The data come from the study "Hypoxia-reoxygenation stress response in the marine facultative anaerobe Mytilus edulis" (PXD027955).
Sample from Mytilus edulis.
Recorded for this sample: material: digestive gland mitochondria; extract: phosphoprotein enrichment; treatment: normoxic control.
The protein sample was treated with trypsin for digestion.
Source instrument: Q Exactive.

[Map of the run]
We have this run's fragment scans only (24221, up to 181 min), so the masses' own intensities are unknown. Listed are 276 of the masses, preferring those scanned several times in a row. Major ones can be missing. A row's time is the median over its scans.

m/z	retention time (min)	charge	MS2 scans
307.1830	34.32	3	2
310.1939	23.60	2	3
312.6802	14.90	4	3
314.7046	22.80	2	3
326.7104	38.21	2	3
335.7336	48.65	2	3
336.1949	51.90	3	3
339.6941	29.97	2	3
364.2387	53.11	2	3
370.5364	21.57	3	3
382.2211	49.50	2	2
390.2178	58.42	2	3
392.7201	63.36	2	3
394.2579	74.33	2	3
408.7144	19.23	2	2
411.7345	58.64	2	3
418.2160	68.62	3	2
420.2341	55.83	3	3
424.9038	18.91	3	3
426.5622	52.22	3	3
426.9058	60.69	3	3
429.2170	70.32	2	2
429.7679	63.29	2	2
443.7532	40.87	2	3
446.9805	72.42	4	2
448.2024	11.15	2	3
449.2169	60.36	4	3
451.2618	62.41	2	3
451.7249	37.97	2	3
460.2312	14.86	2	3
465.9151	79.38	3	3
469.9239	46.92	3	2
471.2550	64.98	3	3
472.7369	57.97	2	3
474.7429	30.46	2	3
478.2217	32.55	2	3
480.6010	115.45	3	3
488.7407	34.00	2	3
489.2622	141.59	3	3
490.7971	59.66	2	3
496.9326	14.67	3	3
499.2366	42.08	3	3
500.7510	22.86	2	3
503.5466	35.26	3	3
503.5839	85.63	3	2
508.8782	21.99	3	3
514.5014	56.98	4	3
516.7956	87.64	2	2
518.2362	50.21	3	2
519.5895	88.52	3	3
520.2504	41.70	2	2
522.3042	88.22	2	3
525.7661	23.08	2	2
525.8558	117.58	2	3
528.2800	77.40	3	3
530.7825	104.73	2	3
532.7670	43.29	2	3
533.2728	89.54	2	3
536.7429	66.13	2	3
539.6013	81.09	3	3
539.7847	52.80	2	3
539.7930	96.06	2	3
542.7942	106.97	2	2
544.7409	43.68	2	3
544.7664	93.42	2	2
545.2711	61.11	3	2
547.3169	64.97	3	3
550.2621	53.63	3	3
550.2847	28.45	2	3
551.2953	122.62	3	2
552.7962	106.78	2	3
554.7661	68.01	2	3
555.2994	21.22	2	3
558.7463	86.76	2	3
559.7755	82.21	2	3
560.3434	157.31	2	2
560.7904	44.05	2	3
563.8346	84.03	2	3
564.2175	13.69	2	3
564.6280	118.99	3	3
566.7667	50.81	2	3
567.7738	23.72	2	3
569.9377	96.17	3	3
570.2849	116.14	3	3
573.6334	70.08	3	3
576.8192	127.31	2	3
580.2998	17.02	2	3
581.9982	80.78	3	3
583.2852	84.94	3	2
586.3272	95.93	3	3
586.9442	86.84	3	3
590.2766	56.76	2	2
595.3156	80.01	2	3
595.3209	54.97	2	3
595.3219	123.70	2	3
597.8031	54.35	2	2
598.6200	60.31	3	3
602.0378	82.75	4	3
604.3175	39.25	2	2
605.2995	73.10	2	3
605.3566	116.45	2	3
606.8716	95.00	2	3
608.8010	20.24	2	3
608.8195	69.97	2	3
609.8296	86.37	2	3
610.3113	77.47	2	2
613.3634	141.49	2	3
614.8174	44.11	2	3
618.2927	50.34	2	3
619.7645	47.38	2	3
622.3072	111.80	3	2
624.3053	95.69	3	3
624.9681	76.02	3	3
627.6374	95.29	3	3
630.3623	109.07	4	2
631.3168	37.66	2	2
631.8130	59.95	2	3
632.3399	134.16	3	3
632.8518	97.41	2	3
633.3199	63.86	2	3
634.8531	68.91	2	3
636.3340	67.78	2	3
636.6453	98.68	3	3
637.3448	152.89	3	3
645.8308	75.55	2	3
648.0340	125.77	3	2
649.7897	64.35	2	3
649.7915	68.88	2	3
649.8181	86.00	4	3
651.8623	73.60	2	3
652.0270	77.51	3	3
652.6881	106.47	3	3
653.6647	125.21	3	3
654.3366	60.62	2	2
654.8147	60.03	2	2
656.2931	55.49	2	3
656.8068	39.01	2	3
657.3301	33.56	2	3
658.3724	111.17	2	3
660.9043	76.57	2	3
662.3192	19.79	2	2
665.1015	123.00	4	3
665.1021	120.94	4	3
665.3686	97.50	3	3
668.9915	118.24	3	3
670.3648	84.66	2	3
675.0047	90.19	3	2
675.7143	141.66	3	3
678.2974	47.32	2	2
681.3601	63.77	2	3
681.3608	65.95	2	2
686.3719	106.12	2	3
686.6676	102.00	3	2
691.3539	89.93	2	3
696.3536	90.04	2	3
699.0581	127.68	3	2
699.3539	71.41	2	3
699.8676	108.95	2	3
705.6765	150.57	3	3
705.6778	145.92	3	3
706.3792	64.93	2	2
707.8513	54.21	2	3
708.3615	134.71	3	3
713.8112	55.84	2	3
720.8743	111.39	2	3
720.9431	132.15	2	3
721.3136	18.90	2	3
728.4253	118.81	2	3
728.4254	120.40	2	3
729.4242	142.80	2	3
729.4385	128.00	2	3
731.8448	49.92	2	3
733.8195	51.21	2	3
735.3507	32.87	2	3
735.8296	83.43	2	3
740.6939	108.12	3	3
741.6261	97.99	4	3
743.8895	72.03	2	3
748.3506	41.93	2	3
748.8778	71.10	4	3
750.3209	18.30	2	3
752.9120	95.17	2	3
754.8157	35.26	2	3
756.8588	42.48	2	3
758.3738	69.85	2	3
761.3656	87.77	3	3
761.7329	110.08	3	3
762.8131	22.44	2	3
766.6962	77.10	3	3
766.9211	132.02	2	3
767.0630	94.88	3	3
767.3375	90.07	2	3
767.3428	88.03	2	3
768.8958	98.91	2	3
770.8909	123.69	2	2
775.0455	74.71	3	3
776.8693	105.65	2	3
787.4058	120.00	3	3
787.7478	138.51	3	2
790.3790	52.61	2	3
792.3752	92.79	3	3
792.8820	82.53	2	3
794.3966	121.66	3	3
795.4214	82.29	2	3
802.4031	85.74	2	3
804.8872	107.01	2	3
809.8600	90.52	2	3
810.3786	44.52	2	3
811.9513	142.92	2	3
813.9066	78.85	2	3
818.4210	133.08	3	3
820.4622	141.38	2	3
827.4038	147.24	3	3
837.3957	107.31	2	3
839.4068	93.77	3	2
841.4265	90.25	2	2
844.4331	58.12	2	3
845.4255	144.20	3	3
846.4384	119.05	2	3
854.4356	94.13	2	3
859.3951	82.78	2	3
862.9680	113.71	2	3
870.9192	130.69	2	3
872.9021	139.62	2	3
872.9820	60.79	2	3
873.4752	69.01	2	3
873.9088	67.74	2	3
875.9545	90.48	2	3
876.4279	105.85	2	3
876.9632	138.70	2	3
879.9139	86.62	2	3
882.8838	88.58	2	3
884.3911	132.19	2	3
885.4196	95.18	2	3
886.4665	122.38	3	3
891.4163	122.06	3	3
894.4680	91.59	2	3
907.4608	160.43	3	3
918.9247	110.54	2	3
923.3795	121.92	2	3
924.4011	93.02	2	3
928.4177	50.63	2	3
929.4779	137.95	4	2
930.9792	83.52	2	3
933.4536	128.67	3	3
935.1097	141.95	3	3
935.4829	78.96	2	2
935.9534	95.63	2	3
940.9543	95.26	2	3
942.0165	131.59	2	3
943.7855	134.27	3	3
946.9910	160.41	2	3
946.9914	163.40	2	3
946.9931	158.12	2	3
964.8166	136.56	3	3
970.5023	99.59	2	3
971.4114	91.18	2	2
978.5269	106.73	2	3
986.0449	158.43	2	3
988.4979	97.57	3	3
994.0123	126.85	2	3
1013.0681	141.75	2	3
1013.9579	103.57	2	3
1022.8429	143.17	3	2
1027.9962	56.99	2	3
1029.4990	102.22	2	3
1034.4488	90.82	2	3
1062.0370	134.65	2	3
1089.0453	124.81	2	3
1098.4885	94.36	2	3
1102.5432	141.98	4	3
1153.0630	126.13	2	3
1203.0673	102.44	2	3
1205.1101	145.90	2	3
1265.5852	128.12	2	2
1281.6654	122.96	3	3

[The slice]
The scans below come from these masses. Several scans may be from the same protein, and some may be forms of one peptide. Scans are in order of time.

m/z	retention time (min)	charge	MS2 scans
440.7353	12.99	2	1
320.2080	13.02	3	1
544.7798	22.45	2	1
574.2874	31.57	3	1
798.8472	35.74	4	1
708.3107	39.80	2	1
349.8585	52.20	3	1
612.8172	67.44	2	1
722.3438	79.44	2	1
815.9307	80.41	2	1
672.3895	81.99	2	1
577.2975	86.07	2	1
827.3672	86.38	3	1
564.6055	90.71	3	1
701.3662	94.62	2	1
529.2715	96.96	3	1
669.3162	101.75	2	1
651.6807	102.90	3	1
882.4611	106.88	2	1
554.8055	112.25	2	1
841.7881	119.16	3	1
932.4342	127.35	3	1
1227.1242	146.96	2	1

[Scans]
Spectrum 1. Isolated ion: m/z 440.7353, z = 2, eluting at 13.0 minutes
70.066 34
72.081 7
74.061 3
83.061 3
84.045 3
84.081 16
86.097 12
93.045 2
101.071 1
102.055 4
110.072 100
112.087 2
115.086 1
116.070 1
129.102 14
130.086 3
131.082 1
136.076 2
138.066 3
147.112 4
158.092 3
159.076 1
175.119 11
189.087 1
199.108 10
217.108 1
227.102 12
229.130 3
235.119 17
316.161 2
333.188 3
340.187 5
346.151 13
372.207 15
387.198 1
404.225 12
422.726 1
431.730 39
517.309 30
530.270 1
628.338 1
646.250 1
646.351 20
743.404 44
Candidates, best first:
1. HPELASAR, probability 0.99
Source protein: CTNNA (MEDL_25726, A0A8S3RZT4)
Peaks accounted for:
imm P	70.07
imm E-H2O	84.05
imm L/I	86.10
imm E	102.06
imm H	110.07
imm R-NH3	112.09
int AS-CO	131.08
y1-NH3	158.09
int AS	159.08
y1	175.12
int PE-CO	199.11
b2-H2O	217.11
int PE	227.10
y2-NH3	229.13
b2	235.12
y3-NH3	316.16
y3	333.19
int PEL	340.19
b3-H2O	346.15
y7²⁺	372.21
y4-NH3	387.20
y4	404.23
prec-H2O²⁺	431.73
y5	517.31
b5-H2O	530.27
y6-H2O	628.34
y6	646.35
y7	743.40

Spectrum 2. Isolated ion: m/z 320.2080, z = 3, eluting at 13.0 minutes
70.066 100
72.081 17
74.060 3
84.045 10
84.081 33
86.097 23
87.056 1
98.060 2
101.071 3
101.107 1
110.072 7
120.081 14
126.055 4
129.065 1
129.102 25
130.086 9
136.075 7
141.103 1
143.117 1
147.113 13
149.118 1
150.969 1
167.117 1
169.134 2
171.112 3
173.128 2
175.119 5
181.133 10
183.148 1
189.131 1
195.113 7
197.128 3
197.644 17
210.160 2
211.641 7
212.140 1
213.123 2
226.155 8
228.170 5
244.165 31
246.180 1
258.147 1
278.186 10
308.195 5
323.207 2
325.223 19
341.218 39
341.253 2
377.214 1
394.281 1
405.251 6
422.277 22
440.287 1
Candidates, best first:
1. KVPPPVPPK, probability 0.99
Source protein: Protein 4.1 homolog,Cytoskeletal protein 4.1,Band 4.1-like protein 1,Band 4.1-like protein 2,Protein 4.1,Band 4.1-like protein 3 (MEDL_32026, A0A8S3SC82)
Peaks accounted for:
imm P	70.07
imm V	72.08
y1²⁺	74.06
imm K-NH3	84.08
a1	101.11
y1-H2O	129.10
y1-NH3	130.09
y1	147.11
int PP-CO	167.12
int VP-CO	169.13
y3²⁺	171.11
int PP	195.11
int VP	197.13
b2-H2O	210.16
b4²⁺	211.64
b4²⁺ M+1	212.14
y2-H2O	226.16
b2	228.17
y2	244.17
b3-NH3	308.20
y3-H2O	323.21
b3	325.22
y3	341.22
a4	394.28
b4-NH3	405.25
b4	422.28
y4	440.29

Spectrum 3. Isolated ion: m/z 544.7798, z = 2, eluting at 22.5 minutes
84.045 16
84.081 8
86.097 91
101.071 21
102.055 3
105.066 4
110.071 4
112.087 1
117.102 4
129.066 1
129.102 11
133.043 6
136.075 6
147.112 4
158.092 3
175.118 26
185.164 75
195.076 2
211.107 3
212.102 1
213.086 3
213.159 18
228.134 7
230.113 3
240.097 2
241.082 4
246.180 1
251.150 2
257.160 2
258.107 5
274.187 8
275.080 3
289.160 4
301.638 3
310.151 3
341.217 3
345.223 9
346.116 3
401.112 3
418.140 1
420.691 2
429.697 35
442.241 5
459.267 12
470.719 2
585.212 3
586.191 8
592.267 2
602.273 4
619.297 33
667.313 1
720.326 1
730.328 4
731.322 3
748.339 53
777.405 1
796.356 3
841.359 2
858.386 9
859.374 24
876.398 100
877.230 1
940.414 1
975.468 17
Candidates, best first:
1. IVQEC[Carbamidomethyl]NAVR, probability 0.99
Source protein: CTNNA (MEDL_25726, A0A8S3RZT4)
Peaks accounted for:
imm E-H2O	84.05
imm L/I	86.10
imm Q	101.07
imm E	102.06
imm R-NH3	112.09
imm C(cam)	133.04
y1-NH3	158.09
y1	175.12
a2	185.16
b2	213.16
int VQ	228.13
int QE-CO	230.11
int QE-H2O	240.10
y2-NH3	257.16
int QE	258.11
y2	274.19
int C[Carbamidomethyl]N	275.08
y5-NH3²⁺	301.64
y5²⁺	310.15
b3	341.22
y3	345.22
int C[Carbamidomethyl]NA	346.12
int QEC[Carbamidomethyl]	418.14
y7-H2O²⁺	429.70
y4-NH3	442.24
y4	459.27
y5-NH3	602.27
y5	619.30
y6-H2O	730.33
y6	748.34
y7-H2O	858.39
y7-NH3	859.37
y7	876.40
y8	975.47

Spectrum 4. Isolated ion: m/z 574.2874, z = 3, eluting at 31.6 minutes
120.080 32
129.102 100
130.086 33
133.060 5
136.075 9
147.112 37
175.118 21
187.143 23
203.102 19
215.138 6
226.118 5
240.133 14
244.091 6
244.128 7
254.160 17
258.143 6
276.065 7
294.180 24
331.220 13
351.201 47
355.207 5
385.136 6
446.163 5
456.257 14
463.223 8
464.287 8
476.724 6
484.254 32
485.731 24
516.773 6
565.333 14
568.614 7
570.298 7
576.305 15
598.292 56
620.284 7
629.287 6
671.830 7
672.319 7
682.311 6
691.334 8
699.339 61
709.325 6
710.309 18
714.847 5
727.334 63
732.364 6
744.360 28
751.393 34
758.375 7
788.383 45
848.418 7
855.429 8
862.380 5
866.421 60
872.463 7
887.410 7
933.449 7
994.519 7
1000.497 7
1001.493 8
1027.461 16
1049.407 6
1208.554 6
Candidates, best first:
1. RPTENEKDGETIGFK, probability 0.99
Source protein: Protein 4.1 homolog,Cytoskeletal protein 4.1,Band 4.1-like protein 1,Band 4.1-like protein 2,Protein 4.1,Band 4.1-like protein 3 (MEDL_32026, A0A8S3SC82)
Peaks accounted for:
imm F	120.08
y1-H2O	129.10
y1-NH3	130.09
y1	147.11
int TI-CO	187.14
int TI	215.14
int EK-H2O	240.13
int EN	244.09
int KD	244.13
b2	254.16
int EK	258.14
y2	294.18
y3	351.20
b3	355.21
a4	456.26
y4	464.29
b8-H2O²⁺	476.72
b4	484.25
b8²⁺	485.73
y5	565.33
prec-NH3³⁺	568.61
a5	570.30
b5	598.29
b11-H2O²⁺	620.28
b11²⁺	629.29
a6	699.34
b6-H2O	709.33
b6-NH3	710.31
b6	727.33
y7	751.39
y8-H2O	848.42
b7	855.43
y8	866.42
y9	994.52

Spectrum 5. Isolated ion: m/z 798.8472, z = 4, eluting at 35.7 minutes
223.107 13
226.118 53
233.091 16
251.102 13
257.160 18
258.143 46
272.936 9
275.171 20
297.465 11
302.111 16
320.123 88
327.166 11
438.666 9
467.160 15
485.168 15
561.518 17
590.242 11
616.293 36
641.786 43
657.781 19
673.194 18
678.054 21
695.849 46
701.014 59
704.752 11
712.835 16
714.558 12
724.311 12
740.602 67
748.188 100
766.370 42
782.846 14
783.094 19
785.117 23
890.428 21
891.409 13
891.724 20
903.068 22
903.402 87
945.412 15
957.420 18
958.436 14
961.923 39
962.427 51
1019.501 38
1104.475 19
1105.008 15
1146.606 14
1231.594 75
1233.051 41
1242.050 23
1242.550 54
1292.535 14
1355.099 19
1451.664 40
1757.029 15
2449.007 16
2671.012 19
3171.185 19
Candidates, best first:
1. YSSM[Oxidation]PQTNNTEGYNHGYPDEKDRTDQK as its M+1 isotope, probability 0.70
2. YSSM[Oxidation]PQTNNTEGYN[Deamidated]HGYPDEKDRTDQK, probability 0.05
3. YSSM[Oxidation]PQTNN[Deamidated]TEGYNHGYPDEKDRTDQK, probability 0.05
4. YSSM[Oxidation]PQTN[Deamidated]NTEGYNHGYPDEKDRTDQK, probability 0.05
Source protein: Protein 4.1 homolog,Cytoskeletal protein 4.1,Band 4.1-like protein 1,Band 4.1-like protein 2,Protein 4.1,Band 4.1-like protein 3 (MEDL_32026, A0A8S3SC82)
Peaks accounted for under the best match:
a2	223.11
b2-H2O	233.09
b2	251.10
y2-H2O	257.16
y2-NH3	258.14
y2	275.17
b3-H2O	320.12
int PQT	327.17
b4-H2O	467.16
b4	485.17
y10²⁺	616.29
y23³⁺	903.07
y23³⁺ M+1	903.40
y16²⁺	961.92
y16²⁺ M+1	962.43
y8	1019.50
y10	1231.59
y21-NH3²⁺	1233.05
y12	1451.66

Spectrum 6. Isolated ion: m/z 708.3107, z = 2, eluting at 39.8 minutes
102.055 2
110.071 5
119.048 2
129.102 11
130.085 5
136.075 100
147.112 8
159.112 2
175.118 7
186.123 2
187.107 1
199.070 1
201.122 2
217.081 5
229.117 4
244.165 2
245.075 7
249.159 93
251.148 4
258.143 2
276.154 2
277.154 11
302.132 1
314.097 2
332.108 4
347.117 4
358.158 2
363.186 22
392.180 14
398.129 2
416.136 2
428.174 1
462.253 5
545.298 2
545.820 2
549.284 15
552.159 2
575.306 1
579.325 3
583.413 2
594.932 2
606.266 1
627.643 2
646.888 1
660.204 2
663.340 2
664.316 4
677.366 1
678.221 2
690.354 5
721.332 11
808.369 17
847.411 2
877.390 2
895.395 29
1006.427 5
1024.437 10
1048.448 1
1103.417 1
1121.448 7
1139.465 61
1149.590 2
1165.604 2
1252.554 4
Candidates, best first: no reliable match

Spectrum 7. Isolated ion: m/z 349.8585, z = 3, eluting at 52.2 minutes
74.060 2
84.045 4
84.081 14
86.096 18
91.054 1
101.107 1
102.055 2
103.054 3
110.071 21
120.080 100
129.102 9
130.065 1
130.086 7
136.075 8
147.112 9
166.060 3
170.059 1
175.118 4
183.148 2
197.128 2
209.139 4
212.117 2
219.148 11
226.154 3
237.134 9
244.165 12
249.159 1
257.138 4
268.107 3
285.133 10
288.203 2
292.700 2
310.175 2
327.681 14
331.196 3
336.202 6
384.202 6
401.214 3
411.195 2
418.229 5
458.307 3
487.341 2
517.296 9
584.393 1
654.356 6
Candidates, best first:
1. FVFHVSSPK, probability 0.99
Source protein: APPL1 (MEDL_13480, A0A8S3QWJ6)
Peaks accounted for:
y1²⁺	74.06
imm K-NH3	84.08
imm K	101.11
imm H	110.07
imm F	120.08
y1-H2O	129.10
y1-NH3	130.09
y1	147.11
int HV-CO	209.14
a2	219.15
y2-H2O	226.15
int HV	237.13
y2	244.17
int FH-CO	257.14
int FH	285.13
y6²⁺	327.68
y3	331.20
int VFH	384.20
y7²⁺	401.21
int HVSS	411.20
y4	418.23
y5	517.30
y6	654.36

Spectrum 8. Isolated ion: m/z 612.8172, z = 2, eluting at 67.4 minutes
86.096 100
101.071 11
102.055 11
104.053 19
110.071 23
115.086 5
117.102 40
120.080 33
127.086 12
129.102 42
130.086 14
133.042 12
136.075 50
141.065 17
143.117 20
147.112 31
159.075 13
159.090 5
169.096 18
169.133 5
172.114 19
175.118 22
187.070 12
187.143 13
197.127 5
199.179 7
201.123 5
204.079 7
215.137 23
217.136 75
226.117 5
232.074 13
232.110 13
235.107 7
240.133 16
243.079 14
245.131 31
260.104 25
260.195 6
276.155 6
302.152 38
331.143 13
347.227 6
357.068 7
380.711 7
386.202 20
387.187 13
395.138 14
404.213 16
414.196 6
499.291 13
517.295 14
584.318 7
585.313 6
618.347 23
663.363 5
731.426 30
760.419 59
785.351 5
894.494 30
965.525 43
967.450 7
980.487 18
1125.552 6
Candidates, best first:
1. VC[Carbamidomethyl]AYLTLQEK, probability 0.99
Source protein: Protein 4.1 homolog,Cytoskeletal protein 4.1,Band 4.1-like protein 1,Band 4.1-like protein 2,Protein 4.1,Band 4.1-like protein 3 (MEDL_32026, A0A8S3SC82)
Peaks accounted for:
imm L/I	86.10
imm Q	101.07
imm E	102.06
y1-H2O	129.10
y1-NH3	130.09
imm C(cam)	133.04
imm Y	136.08
y1	147.11
a2	232.11
b2	260.10
y2	276.16
b3	331.14
y3-H2O	386.20
y3-NH3	387.19
int C[Carbamidomethyl]AY	395.14
y3	404.21
y4-H2O	499.29
y4	517.30
y5	618.35
y6	731.43
y7	894.49
y8	965.53
y9	1125.55

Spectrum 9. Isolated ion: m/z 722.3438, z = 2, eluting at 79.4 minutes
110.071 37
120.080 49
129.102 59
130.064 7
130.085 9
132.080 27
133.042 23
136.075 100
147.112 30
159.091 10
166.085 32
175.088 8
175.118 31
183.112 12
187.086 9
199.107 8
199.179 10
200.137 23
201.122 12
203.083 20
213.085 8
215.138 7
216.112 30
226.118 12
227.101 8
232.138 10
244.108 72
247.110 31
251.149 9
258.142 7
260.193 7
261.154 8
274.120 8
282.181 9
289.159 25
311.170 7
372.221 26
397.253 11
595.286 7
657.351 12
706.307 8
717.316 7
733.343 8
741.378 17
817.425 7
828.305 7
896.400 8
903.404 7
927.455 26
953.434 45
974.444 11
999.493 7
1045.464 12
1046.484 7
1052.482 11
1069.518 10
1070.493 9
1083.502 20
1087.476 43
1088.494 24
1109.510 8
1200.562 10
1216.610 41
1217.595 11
Candidates, best first:
1. GWIC[Carbamidomethyl]WNETHLK, probability 0.99
Source protein: ECI1_2 (MEDL_64476, A0A8S3V8X7)
Peaks accounted for:
imm H	110.07
y1-H2O	129.10
y1-NH3	130.09
imm C(cam)	133.04
y1	147.11
imm W	159.09
a2	216.11
b2	244.11
y2	260.19
y3	397.25
y6	741.38
y7	927.46
y8	1087.48
y9	1200.56
Apparently also in the isolation window: DGYGVGYSIEDNR, 2+, precursor 722.82. Ions: y1 175.12, y2 289.16, y6 733.34, y7 896.40, y9 1052.48, y10 1109.51

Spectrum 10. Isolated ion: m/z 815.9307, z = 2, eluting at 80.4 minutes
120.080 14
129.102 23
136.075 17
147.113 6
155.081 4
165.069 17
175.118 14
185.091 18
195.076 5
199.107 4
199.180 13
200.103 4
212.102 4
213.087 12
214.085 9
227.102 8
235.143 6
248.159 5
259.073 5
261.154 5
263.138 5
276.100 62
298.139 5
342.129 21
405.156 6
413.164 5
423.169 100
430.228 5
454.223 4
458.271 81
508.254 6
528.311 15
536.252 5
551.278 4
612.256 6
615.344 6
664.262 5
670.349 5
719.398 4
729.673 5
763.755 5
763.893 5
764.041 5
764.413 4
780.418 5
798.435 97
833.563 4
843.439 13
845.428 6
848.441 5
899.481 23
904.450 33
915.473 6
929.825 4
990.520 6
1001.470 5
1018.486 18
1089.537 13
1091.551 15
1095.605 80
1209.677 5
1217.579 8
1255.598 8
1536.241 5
Candidates, best first:
1. M[Oxidation]QFIPVTPPVQETK, probability 0.99
Source protein: Protein 4.1 homolog,Cytoskeletal protein 4.1,Band 4.1-like protein 1,Band 4.1-like protein 2,Protein 4.1,Band 4.1-like protein 3 (MEDL_32026, A0A8S3SC82)
Peaks accounted for:
imm F	120.08
y1-H2O	129.10
y1	147.11
int TP	199.11
b2-CH4SO	212.10
y2	248.16
b2-NH3	259.07
b2	276.10
b3-H2O	405.16
b3	423.17
a4	508.25
b4	536.25
int PPVQE	551.28
y7-H2O	780.42
y7	798.44
y8	899.48
y10	1095.61

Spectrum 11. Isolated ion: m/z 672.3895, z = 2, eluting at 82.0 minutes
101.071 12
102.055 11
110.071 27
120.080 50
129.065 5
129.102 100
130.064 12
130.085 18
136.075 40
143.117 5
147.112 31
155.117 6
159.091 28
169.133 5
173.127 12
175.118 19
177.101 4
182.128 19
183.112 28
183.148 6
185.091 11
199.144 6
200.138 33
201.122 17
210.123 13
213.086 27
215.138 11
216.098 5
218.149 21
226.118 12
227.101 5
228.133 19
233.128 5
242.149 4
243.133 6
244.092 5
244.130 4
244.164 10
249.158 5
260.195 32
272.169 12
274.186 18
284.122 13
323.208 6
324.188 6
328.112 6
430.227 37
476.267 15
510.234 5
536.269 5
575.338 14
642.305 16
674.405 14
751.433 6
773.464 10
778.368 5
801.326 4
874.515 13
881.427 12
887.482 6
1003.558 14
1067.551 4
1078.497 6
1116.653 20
Candidates, best first:
1. QVIETVVVTDIK, probability 0.99
Source protein: Protein 4.1 homolog,Cytoskeletal protein 4.1,Band 4.1-like protein 1,Band 4.1-like protein 2,Protein 4.1,Band 4.1-like protein 3 (MEDL_32026, A0A8S3SC82)
Peaks accounted for:
a1	101.07
imm E	102.06
y1-H2O	129.10
y1-NH3	130.09
y1	147.11
a2	200.14
b2-H2O	210.12
b2	228.13
y2	260.20
b3-H2O	323.21
b3-NH3	324.19
y4	476.27
y5	575.34
y6	674.41
b7-H2O	751.43
y7	773.46
y8	874.52
y9	1003.56
b10-NH3	1067.55
y10	1116.65

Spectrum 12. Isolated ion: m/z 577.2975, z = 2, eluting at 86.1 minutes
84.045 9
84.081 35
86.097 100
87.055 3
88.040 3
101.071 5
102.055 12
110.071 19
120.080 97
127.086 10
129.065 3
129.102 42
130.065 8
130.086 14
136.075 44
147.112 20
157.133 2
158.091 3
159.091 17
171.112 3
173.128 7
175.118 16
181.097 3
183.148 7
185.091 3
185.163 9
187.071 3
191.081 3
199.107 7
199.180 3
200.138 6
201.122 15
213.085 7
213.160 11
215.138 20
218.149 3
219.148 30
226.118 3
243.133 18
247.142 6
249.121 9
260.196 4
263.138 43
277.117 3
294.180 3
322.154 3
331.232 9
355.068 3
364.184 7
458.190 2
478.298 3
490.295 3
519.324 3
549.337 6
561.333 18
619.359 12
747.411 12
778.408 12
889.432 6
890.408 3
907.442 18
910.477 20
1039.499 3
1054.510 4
Candidates, best first:
1. VFENDAFALK, probability 0.99
Source protein: APPL1 (MEDL_13480, A0A8S3QWJ6)
Peaks accounted for:
imm E-H2O	84.05
imm K-NH3	84.08
imm L/I	86.10
imm N	87.06
imm D	88.04
imm E	102.06
imm F	120.08
y1-H2O	129.10
y1-NH3	130.09
y1	147.11
a2	219.15
b2	247.14
y2	260.20
y3	331.23
y4	478.30
y5	549.34
y7	778.41
y8-H2O	889.43
y8-NH3	890.41
y8	907.44
y9	1054.51

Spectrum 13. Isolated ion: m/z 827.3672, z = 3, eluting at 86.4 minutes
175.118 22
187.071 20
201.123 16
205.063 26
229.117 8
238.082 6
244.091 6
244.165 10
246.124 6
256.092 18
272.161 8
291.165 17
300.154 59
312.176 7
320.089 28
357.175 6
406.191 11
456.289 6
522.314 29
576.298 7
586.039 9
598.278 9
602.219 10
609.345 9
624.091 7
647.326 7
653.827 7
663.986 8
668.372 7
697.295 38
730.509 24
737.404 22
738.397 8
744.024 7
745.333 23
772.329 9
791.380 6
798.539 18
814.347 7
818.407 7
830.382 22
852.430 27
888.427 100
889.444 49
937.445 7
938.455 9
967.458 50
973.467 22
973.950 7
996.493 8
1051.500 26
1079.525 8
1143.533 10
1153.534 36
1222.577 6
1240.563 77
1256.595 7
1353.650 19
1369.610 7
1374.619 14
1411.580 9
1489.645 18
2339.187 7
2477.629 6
Candidates, best first:
1. M[Oxidation]GDESATLGLN[Deamidated]GEHYPGSAGLDSGK, probability 0.99
Source protein: Protein 4.1 homolog,Cytoskeletal protein 4.1,Band 4.1-like protein 1,Band 4.1-like protein 2,Protein 4.1,Band 4.1-like protein 3 (MEDL_32026, A0A8S3SC82)
Peaks accounted for:
b2	205.06
b3-CH4SO	256.09
int TLG	272.16
y3	291.17
b3	320.09
int AGLD	357.18
y4	406.19
y6	576.30
y7	647.33
y15²⁺	745.33
y9	791.38
y17²⁺	830.38
y10	888.43
y19²⁺	937.45
y11	1051.50
y14	1374.62
b14-H2O	1411.58
y15	1489.65

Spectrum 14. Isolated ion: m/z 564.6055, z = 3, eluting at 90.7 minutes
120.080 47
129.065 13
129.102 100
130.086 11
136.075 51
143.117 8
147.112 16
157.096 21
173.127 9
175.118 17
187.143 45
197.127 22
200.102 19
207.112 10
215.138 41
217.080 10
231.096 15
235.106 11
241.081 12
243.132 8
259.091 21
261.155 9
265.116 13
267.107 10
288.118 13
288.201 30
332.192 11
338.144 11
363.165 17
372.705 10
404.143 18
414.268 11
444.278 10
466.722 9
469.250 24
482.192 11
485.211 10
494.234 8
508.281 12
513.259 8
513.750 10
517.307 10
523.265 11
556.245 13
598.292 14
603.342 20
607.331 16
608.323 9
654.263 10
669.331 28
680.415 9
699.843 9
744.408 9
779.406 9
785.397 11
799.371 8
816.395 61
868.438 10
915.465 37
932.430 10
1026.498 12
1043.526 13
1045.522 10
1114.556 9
Candidates, best first:
1. GVEEYAQVFAEHANK, probability 0.99
Source protein: CTNNA (MEDL_25726, A0A8S3RZT4)
Peaks accounted for:
imm F	120.08
a2	129.10
y1-NH3	130.09
imm Y	136.08
y1	147.11
b2	157.10
int AQ	200.10
int YA-CO	207.11
int EE-CO	231.10
int YA	235.11
int EE-H2O	241.08
int EE	259.09
y2	261.16
int EH	267.11
y3	332.19
int AEH	338.14
int YAQ	363.17
y4	469.25
int FAEH	485.21
y9-H2O²⁺	513.26
y9-NH3²⁺	513.75
y5	598.29
y6	669.33
y7-NH3	799.37
y7	816.40
y8	915.47
y9-NH3	1026.50
y9	1043.53
y10	1114.56

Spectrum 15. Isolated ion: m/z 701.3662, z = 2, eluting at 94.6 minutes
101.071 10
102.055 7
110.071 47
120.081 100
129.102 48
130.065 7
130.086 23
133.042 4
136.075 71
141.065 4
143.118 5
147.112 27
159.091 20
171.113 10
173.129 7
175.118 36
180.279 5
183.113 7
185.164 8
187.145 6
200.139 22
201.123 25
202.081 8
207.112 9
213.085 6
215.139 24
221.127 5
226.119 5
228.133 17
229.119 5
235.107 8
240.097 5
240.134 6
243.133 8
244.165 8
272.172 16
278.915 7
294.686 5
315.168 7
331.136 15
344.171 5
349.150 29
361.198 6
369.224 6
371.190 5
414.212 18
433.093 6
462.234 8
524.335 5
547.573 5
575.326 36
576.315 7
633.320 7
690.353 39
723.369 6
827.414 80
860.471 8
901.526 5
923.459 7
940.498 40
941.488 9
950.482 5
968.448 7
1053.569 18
Candidates, best first:
1. FSNLLHDTLWR, probability 0.99
Source protein: ECI1_2 (MEDL_64476, A0A8S3V8X7)
Peaks accounted for:
imm H	110.07
imm F	120.08
imm W	159.09
y1	175.12
int TL-CO	187.15
int NL-CO	200.14
int SN	202.08
a2	207.11
int TL	215.14
int NL	228.13
b2	235.11
int SNL	315.17
b3-H2O	331.14
y2-NH3	344.17
b3	349.15
y2	361.20
b7²⁺	414.21
b4	462.23
b5	575.33
y5	690.35
b7	827.41
y7	940.50
y8	1053.57

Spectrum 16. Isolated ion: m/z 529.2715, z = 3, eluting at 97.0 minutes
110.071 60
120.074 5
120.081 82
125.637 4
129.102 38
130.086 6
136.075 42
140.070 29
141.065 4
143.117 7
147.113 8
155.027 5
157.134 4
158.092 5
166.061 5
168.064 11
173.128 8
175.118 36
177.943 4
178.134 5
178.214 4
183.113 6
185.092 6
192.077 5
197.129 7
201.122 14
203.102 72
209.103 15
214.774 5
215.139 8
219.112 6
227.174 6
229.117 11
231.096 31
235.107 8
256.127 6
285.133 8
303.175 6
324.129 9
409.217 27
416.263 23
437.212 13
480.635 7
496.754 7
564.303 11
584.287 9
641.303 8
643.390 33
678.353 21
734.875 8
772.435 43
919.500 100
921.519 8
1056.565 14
Candidates, best first:
1. TELDAHFENLLQR, probability 0.99
Source protein: SH3GLB1 (MEDL_7287, A0A8S3Q6M9)
Peaks accounted for:
imm H	110.07
imm F	120.08
y1-NH3	158.09
y1	175.12
int LD-CO	201.12
a2	203.10
int AH	209.10
int LL	227.17
int LD	229.12
b2	231.10
int HF	285.13
y2	303.18
int DAH	324.13
y3	416.26
int LDAH	437.21
y9²⁺	564.30
y5	643.39
y11²⁺	678.35
y6	772.44
y7	919.50
y8	1056.57

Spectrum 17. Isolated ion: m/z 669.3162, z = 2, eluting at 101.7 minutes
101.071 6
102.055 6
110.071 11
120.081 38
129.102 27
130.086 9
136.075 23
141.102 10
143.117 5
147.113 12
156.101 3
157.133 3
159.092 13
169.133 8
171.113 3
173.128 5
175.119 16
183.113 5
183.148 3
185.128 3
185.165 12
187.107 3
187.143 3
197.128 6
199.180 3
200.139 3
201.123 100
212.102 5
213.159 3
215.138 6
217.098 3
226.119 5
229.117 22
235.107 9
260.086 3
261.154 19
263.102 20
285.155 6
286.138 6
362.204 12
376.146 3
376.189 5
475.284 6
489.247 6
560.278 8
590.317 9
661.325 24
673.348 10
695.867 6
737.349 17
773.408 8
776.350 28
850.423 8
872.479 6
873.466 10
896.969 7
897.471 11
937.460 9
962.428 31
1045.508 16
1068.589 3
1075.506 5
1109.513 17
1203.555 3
Candidates, best first:
1. DLGDSIM[Oxidation]DLTNK, probability 0.99
Source protein: CTNNA (MEDL_25726, A0A8S3RZT4)
Peaks accounted for:
y1-H2O	129.10
y1-NH3	130.09
y1	147.11
a2	201.12
b2	229.12
int GDS	260.09
y2	261.15
b3	286.14
y3	362.20
y4	475.28
y5	590.32
y6-CH4SO	673.35
y6	737.35
y7	850.42
y8-CH4SO	873.47
y8	937.46
y10-CH4SO	1045.51
y10	1109.51

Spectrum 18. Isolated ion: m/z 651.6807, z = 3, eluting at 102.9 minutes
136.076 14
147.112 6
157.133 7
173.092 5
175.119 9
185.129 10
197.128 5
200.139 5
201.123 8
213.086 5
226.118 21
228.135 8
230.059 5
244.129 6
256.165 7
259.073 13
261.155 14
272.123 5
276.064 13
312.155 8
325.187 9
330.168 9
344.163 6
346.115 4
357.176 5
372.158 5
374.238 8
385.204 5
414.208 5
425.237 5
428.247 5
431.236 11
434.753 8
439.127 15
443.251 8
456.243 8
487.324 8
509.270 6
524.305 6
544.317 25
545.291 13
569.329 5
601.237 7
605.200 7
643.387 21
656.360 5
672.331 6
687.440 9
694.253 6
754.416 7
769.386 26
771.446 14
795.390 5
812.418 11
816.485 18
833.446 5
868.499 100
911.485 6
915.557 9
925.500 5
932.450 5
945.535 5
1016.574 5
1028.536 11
Candidates, best first:
1. LAAAELENLC[Carbamidomethyl]PQVINAAR, probability 0.99
Source protein: CTNNA (MEDL_25726, A0A8S3RZT4)
Peaks accounted for:
a2	157.13
y1	175.12
b2	185.13
int NL-CO	200.14
int PQ	226.12
int NL	228.14
b3	256.17
int AAE	272.12
int PQV	325.19
int LEN	357.18
y4-NH3	414.21
a5	428.25
y4	431.24
y8²⁺	434.75
b5	456.24
y5	544.32
b6	569.33
y6	643.39
y7-NH3	754.42
y7	771.45
b8-NH3	795.39
b8	812.42
y8	868.50
b9	925.50
y9	1028.54

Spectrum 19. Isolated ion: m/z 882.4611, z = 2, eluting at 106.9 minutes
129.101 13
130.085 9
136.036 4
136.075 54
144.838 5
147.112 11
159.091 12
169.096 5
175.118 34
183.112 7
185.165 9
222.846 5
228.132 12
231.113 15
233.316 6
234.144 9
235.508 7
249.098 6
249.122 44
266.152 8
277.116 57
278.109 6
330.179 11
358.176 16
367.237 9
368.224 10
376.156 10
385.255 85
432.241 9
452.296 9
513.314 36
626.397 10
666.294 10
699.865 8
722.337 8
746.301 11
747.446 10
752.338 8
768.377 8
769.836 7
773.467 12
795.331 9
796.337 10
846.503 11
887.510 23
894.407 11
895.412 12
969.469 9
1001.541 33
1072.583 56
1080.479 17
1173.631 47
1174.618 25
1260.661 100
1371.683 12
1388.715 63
Candidates, best first:
1. EFVQSTANNFLQPLR, probability 0.99
Source protein: SH3GLB1 (MEDL_7287, A0A8S3Q6M9)
Peaks accounted for:
y1	175.12
int VQ	228.13
a2	249.12
b2	277.12
b3-H2O	358.18
y3-NH3	368.22
y3	385.26
y4	513.31
y5	626.40
y6	773.47
y7	887.51
y8	1001.54
y9	1072.58
y10	1173.63
y11	1260.66
y12-NH3	1371.68
y12	1388.72

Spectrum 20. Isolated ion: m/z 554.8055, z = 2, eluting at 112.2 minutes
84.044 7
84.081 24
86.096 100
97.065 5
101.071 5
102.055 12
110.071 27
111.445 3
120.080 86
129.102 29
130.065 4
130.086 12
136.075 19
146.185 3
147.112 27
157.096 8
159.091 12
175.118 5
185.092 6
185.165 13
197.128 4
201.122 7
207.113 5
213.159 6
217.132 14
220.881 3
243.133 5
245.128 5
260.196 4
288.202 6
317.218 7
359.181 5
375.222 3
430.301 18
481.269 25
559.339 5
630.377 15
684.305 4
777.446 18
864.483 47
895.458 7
Candidates, best first:
1. FPSFAELGLK, probability 0.99
Source protein: Nitric oxide synthase 1 (MEDL_64768, A0A8S3VI22)
Peaks accounted for:
imm E-H2O	84.04
imm K-NH3	84.08
imm L/I	86.10
imm E	102.06
imm F	120.08
y1-H2O	129.10
y1-NH3	130.09
y1	147.11
int PS-CO	157.10
int PS	185.09
a2	217.13
int EL	243.13
b2	245.13
y2	260.20
y3	317.22
y4	430.30
y9²⁺	481.27
y5	559.34
y6	630.38
y7	777.45
y8	864.48

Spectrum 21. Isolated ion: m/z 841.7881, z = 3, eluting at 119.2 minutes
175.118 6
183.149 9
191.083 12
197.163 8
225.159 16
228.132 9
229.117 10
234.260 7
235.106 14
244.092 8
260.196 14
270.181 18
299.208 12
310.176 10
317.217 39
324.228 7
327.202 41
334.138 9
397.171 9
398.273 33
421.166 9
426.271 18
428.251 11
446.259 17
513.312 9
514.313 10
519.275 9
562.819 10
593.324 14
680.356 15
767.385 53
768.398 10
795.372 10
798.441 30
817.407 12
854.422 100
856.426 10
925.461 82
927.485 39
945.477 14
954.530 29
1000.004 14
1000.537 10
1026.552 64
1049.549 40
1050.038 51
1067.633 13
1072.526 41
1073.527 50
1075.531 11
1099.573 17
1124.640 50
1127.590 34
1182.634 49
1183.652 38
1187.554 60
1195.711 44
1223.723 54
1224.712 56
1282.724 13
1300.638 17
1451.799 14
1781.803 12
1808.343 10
Candidates, best first:
1. GLVGVVTRPTSGVIDFASSSFEGIK, probability 0.99
Source protein: VPS13A_C (MEDL_35130, A0A8S3SSJ1)
Peaks accounted for:
int ID	229.12
int SF	235.11
y2	260.20
b3	270.18
y3-H2O	299.21
y3	317.22
b4	327.20
int DFA	334.14
a5	398.27
b5	426.27
y4-H2O	428.25
y4	446.26
b12²⁺	562.82
y5	593.32
y6	680.36
y7	767.39
y8	854.42
y9	925.46
y19²⁺	1000.00
y20²⁺	1049.55
b11	1067.63
y10	1072.53
y10 M+1	1073.53
b12	1124.64
y22²⁺	1127.59
y11	1187.55
a13	1195.71
b13	1223.72
y12	1300.64
b15	1451.80

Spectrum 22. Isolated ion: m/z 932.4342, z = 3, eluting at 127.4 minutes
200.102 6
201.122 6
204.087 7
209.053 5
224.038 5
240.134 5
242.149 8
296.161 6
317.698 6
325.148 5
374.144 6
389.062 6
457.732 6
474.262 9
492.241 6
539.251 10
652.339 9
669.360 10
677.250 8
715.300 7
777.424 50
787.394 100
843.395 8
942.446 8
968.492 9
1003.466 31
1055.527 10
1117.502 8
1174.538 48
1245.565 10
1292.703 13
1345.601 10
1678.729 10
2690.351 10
Candidates, best first:
1. QALQDLLTEYM[Oxidation]NNAGNSEPSEGLER, probability 0.90
Source protein: CTNNA (MEDL_25726, A0A8S3RZT4)
Peaks accounted for:
b2	200.10
int LQ	242.15
b3-NH3	296.16
y4	474.26
b5-NH3	539.25
b6-NH3	652.34
b6	669.36
y7	787.39
y9	1003.47
y10	1117.50
y11	1174.54
y12	1245.57

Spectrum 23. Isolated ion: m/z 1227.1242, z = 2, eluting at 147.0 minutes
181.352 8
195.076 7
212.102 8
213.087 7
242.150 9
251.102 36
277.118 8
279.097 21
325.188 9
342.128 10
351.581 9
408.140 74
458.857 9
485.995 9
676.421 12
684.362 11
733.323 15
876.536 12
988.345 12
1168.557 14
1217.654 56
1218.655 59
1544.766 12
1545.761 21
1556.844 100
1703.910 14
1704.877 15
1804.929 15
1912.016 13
Candidates, best first:
1. DYEIQTFPLEPEDSILTTTLK, probability 0.90
Source protein: APPL1 (MEDL_13480, A0A8S3QWJ6)
Peaks accounted for:
int IQ	242.15
a2	251.10
b2	279.10
int PED	342.13
b3	408.14
y6	676.42
y8	876.54
y11	1217.65
y11 M+1	1218.66
y14	1556.84
y15	1703.91
y16	1804.93

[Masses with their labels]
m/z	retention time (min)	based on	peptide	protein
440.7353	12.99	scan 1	HPELASAR	CTNNA (A0A8S3RZT4)
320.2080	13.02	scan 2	KVPPPVPPK	Protein 4.1 homolog,Cytoskeletal protein 4.1,Band 4.1-like protein 1,Band 4.1-like protein 2,Protein 4.1,Band 4.1-like protein 3 (A0A8S3SC82)
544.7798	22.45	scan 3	IVQEC[Carbamidomethyl]NAVR	CTNNA (A0A8S3RZT4)
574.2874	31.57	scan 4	RPTENEKDGETIGFK	Protein 4.1 homolog,Cytoskeletal protein 4.1,Band 4.1-like protein 1,Band 4.1-like protein 2,Protein 4.1,Band 4.1-like protein 3 (A0A8S3SC82)
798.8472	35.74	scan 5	YSSM[Oxidation]PQTNNTEGYNHGYPDEKDRTDQK as its M+1 isotope (uncertain)	Protein 4.1 homolog,Cytoskeletal protein 4.1,Band 4.1-like protein 1,Band 4.1-like protein 2,Protein 4.1,Band 4.1-like protein 3 (A0A8S3SC82)
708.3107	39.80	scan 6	unassigned	-
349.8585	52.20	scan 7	FVFHVSSPK	APPL1 (A0A8S3QWJ6)
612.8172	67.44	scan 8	VC[Carbamidomethyl]AYLTLQEK	Protein 4.1 homolog,Cytoskeletal protein 4.1,Band 4.1-like protein 1,Band 4.1-like protein 2,Protein 4.1,Band 4.1-like protein 3 (A0A8S3SC82)
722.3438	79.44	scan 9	GWIC[Carbamidomethyl]WNETHLK	ECI1_2 (A0A8S3V8X7)
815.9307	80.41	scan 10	M[Oxidation]QFIPVTPPVQETK	Protein 4.1 homolog,Cytoskeletal protein 4.1,Band 4.1-like protein 1,Band 4.1-like protein 2,Protein 4.1,Band 4.1-like protein 3 (A0A8S3SC82)
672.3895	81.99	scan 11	QVIETVVVTDIK	Protein 4.1 homolog,Cytoskeletal protein 4.1,Band 4.1-like protein 1,Band 4.1-like protein 2,Protein 4.1,Band 4.1-like protein 3 (A0A8S3SC82)
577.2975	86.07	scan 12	VFENDAFALK	APPL1 (A0A8S3QWJ6)
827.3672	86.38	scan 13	M[Oxidation]GDESATLGLN[Deamidated]GEHYPGSAGLDSGK	Protein 4.1 homolog,Cytoskeletal protein 4.1,Band 4.1-like protein 1,Band 4.1-like protein 2,Protein 4.1,Band 4.1-like protein 3 (A0A8S3SC82)
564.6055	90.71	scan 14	GVEEYAQVFAEHANK	CTNNA (A0A8S3RZT4)
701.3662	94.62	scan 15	FSNLLHDTLWR	ECI1_2 (A0A8S3V8X7)
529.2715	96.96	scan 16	TELDAHFENLLQR	SH3GLB1 (A0A8S3Q6M9)
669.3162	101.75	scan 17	DLGDSIM[Oxidation]DLTNK	CTNNA (A0A8S3RZT4)
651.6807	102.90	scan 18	LAAAELENLC[Carbamidomethyl]PQVINAAR	CTNNA (A0A8S3RZT4)
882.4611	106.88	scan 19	EFVQSTANNFLQPLR	SH3GLB1 (A0A8S3Q6M9)
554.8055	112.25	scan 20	FPSFAELGLK	Nitric oxide synthase 1 (A0A8S3VI22)
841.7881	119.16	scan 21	GLVGVVTRPTSGVIDFASSSFEGIK	VPS13A_C (A0A8S3SSJ1)
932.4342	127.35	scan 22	QALQDLLTEYM[Oxidation]NNAGNSEPSEGLER	CTNNA (A0A8S3RZT4)
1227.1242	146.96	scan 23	DYEIQTFPLEPEDSILTTTLK	APPL1 (A0A8S3QWJ6)

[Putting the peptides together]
- Scans 1, 3, 14, 17, 18 and 22: 6 peptides of CTNNA (MEDL_25726, A0A8S3RZT4). These scans cover residues 90-101, 144-151, 244-277, 326-340 and 363-380 of its 817 residues.
- Scans 2, 4, 5, 8, 10, 11 and 13: 7 peptides of Protein 4.1 homolog,Cytoskeletal protein 4.1,Band 4.1-like protein 1,Band 4.1-like protein 2,Protein 4.1,Band 4.1-like protein 3 (MEDL_32026, A0A8S3SC82). These scans cover residues 247-256, 460-474, 545-571, 693-717, 1200-1211, 1638-1651 and 1676-1684 of its 1837 residues.
- Scans 7, 12 and 23: 3 peptides of APPL1 (MEDL_13480, A0A8S3QWJ6). These scans cover residues 25-34, 67-87 and 344-352 of its 484 residues.
- Scans 9 and 15: 2 peptides of ECI1_2 (MEDL_64476, A0A8S3V8X7). These scans cover residues 81-91 and 128-138 of its 228 residues.
- Scans 16 and 19: 2 peptides of SH3GLB1 (MEDL_7287, A0A8S3Q6M9). These scans cover residues 29-41 and 127-141 of its 352 residues.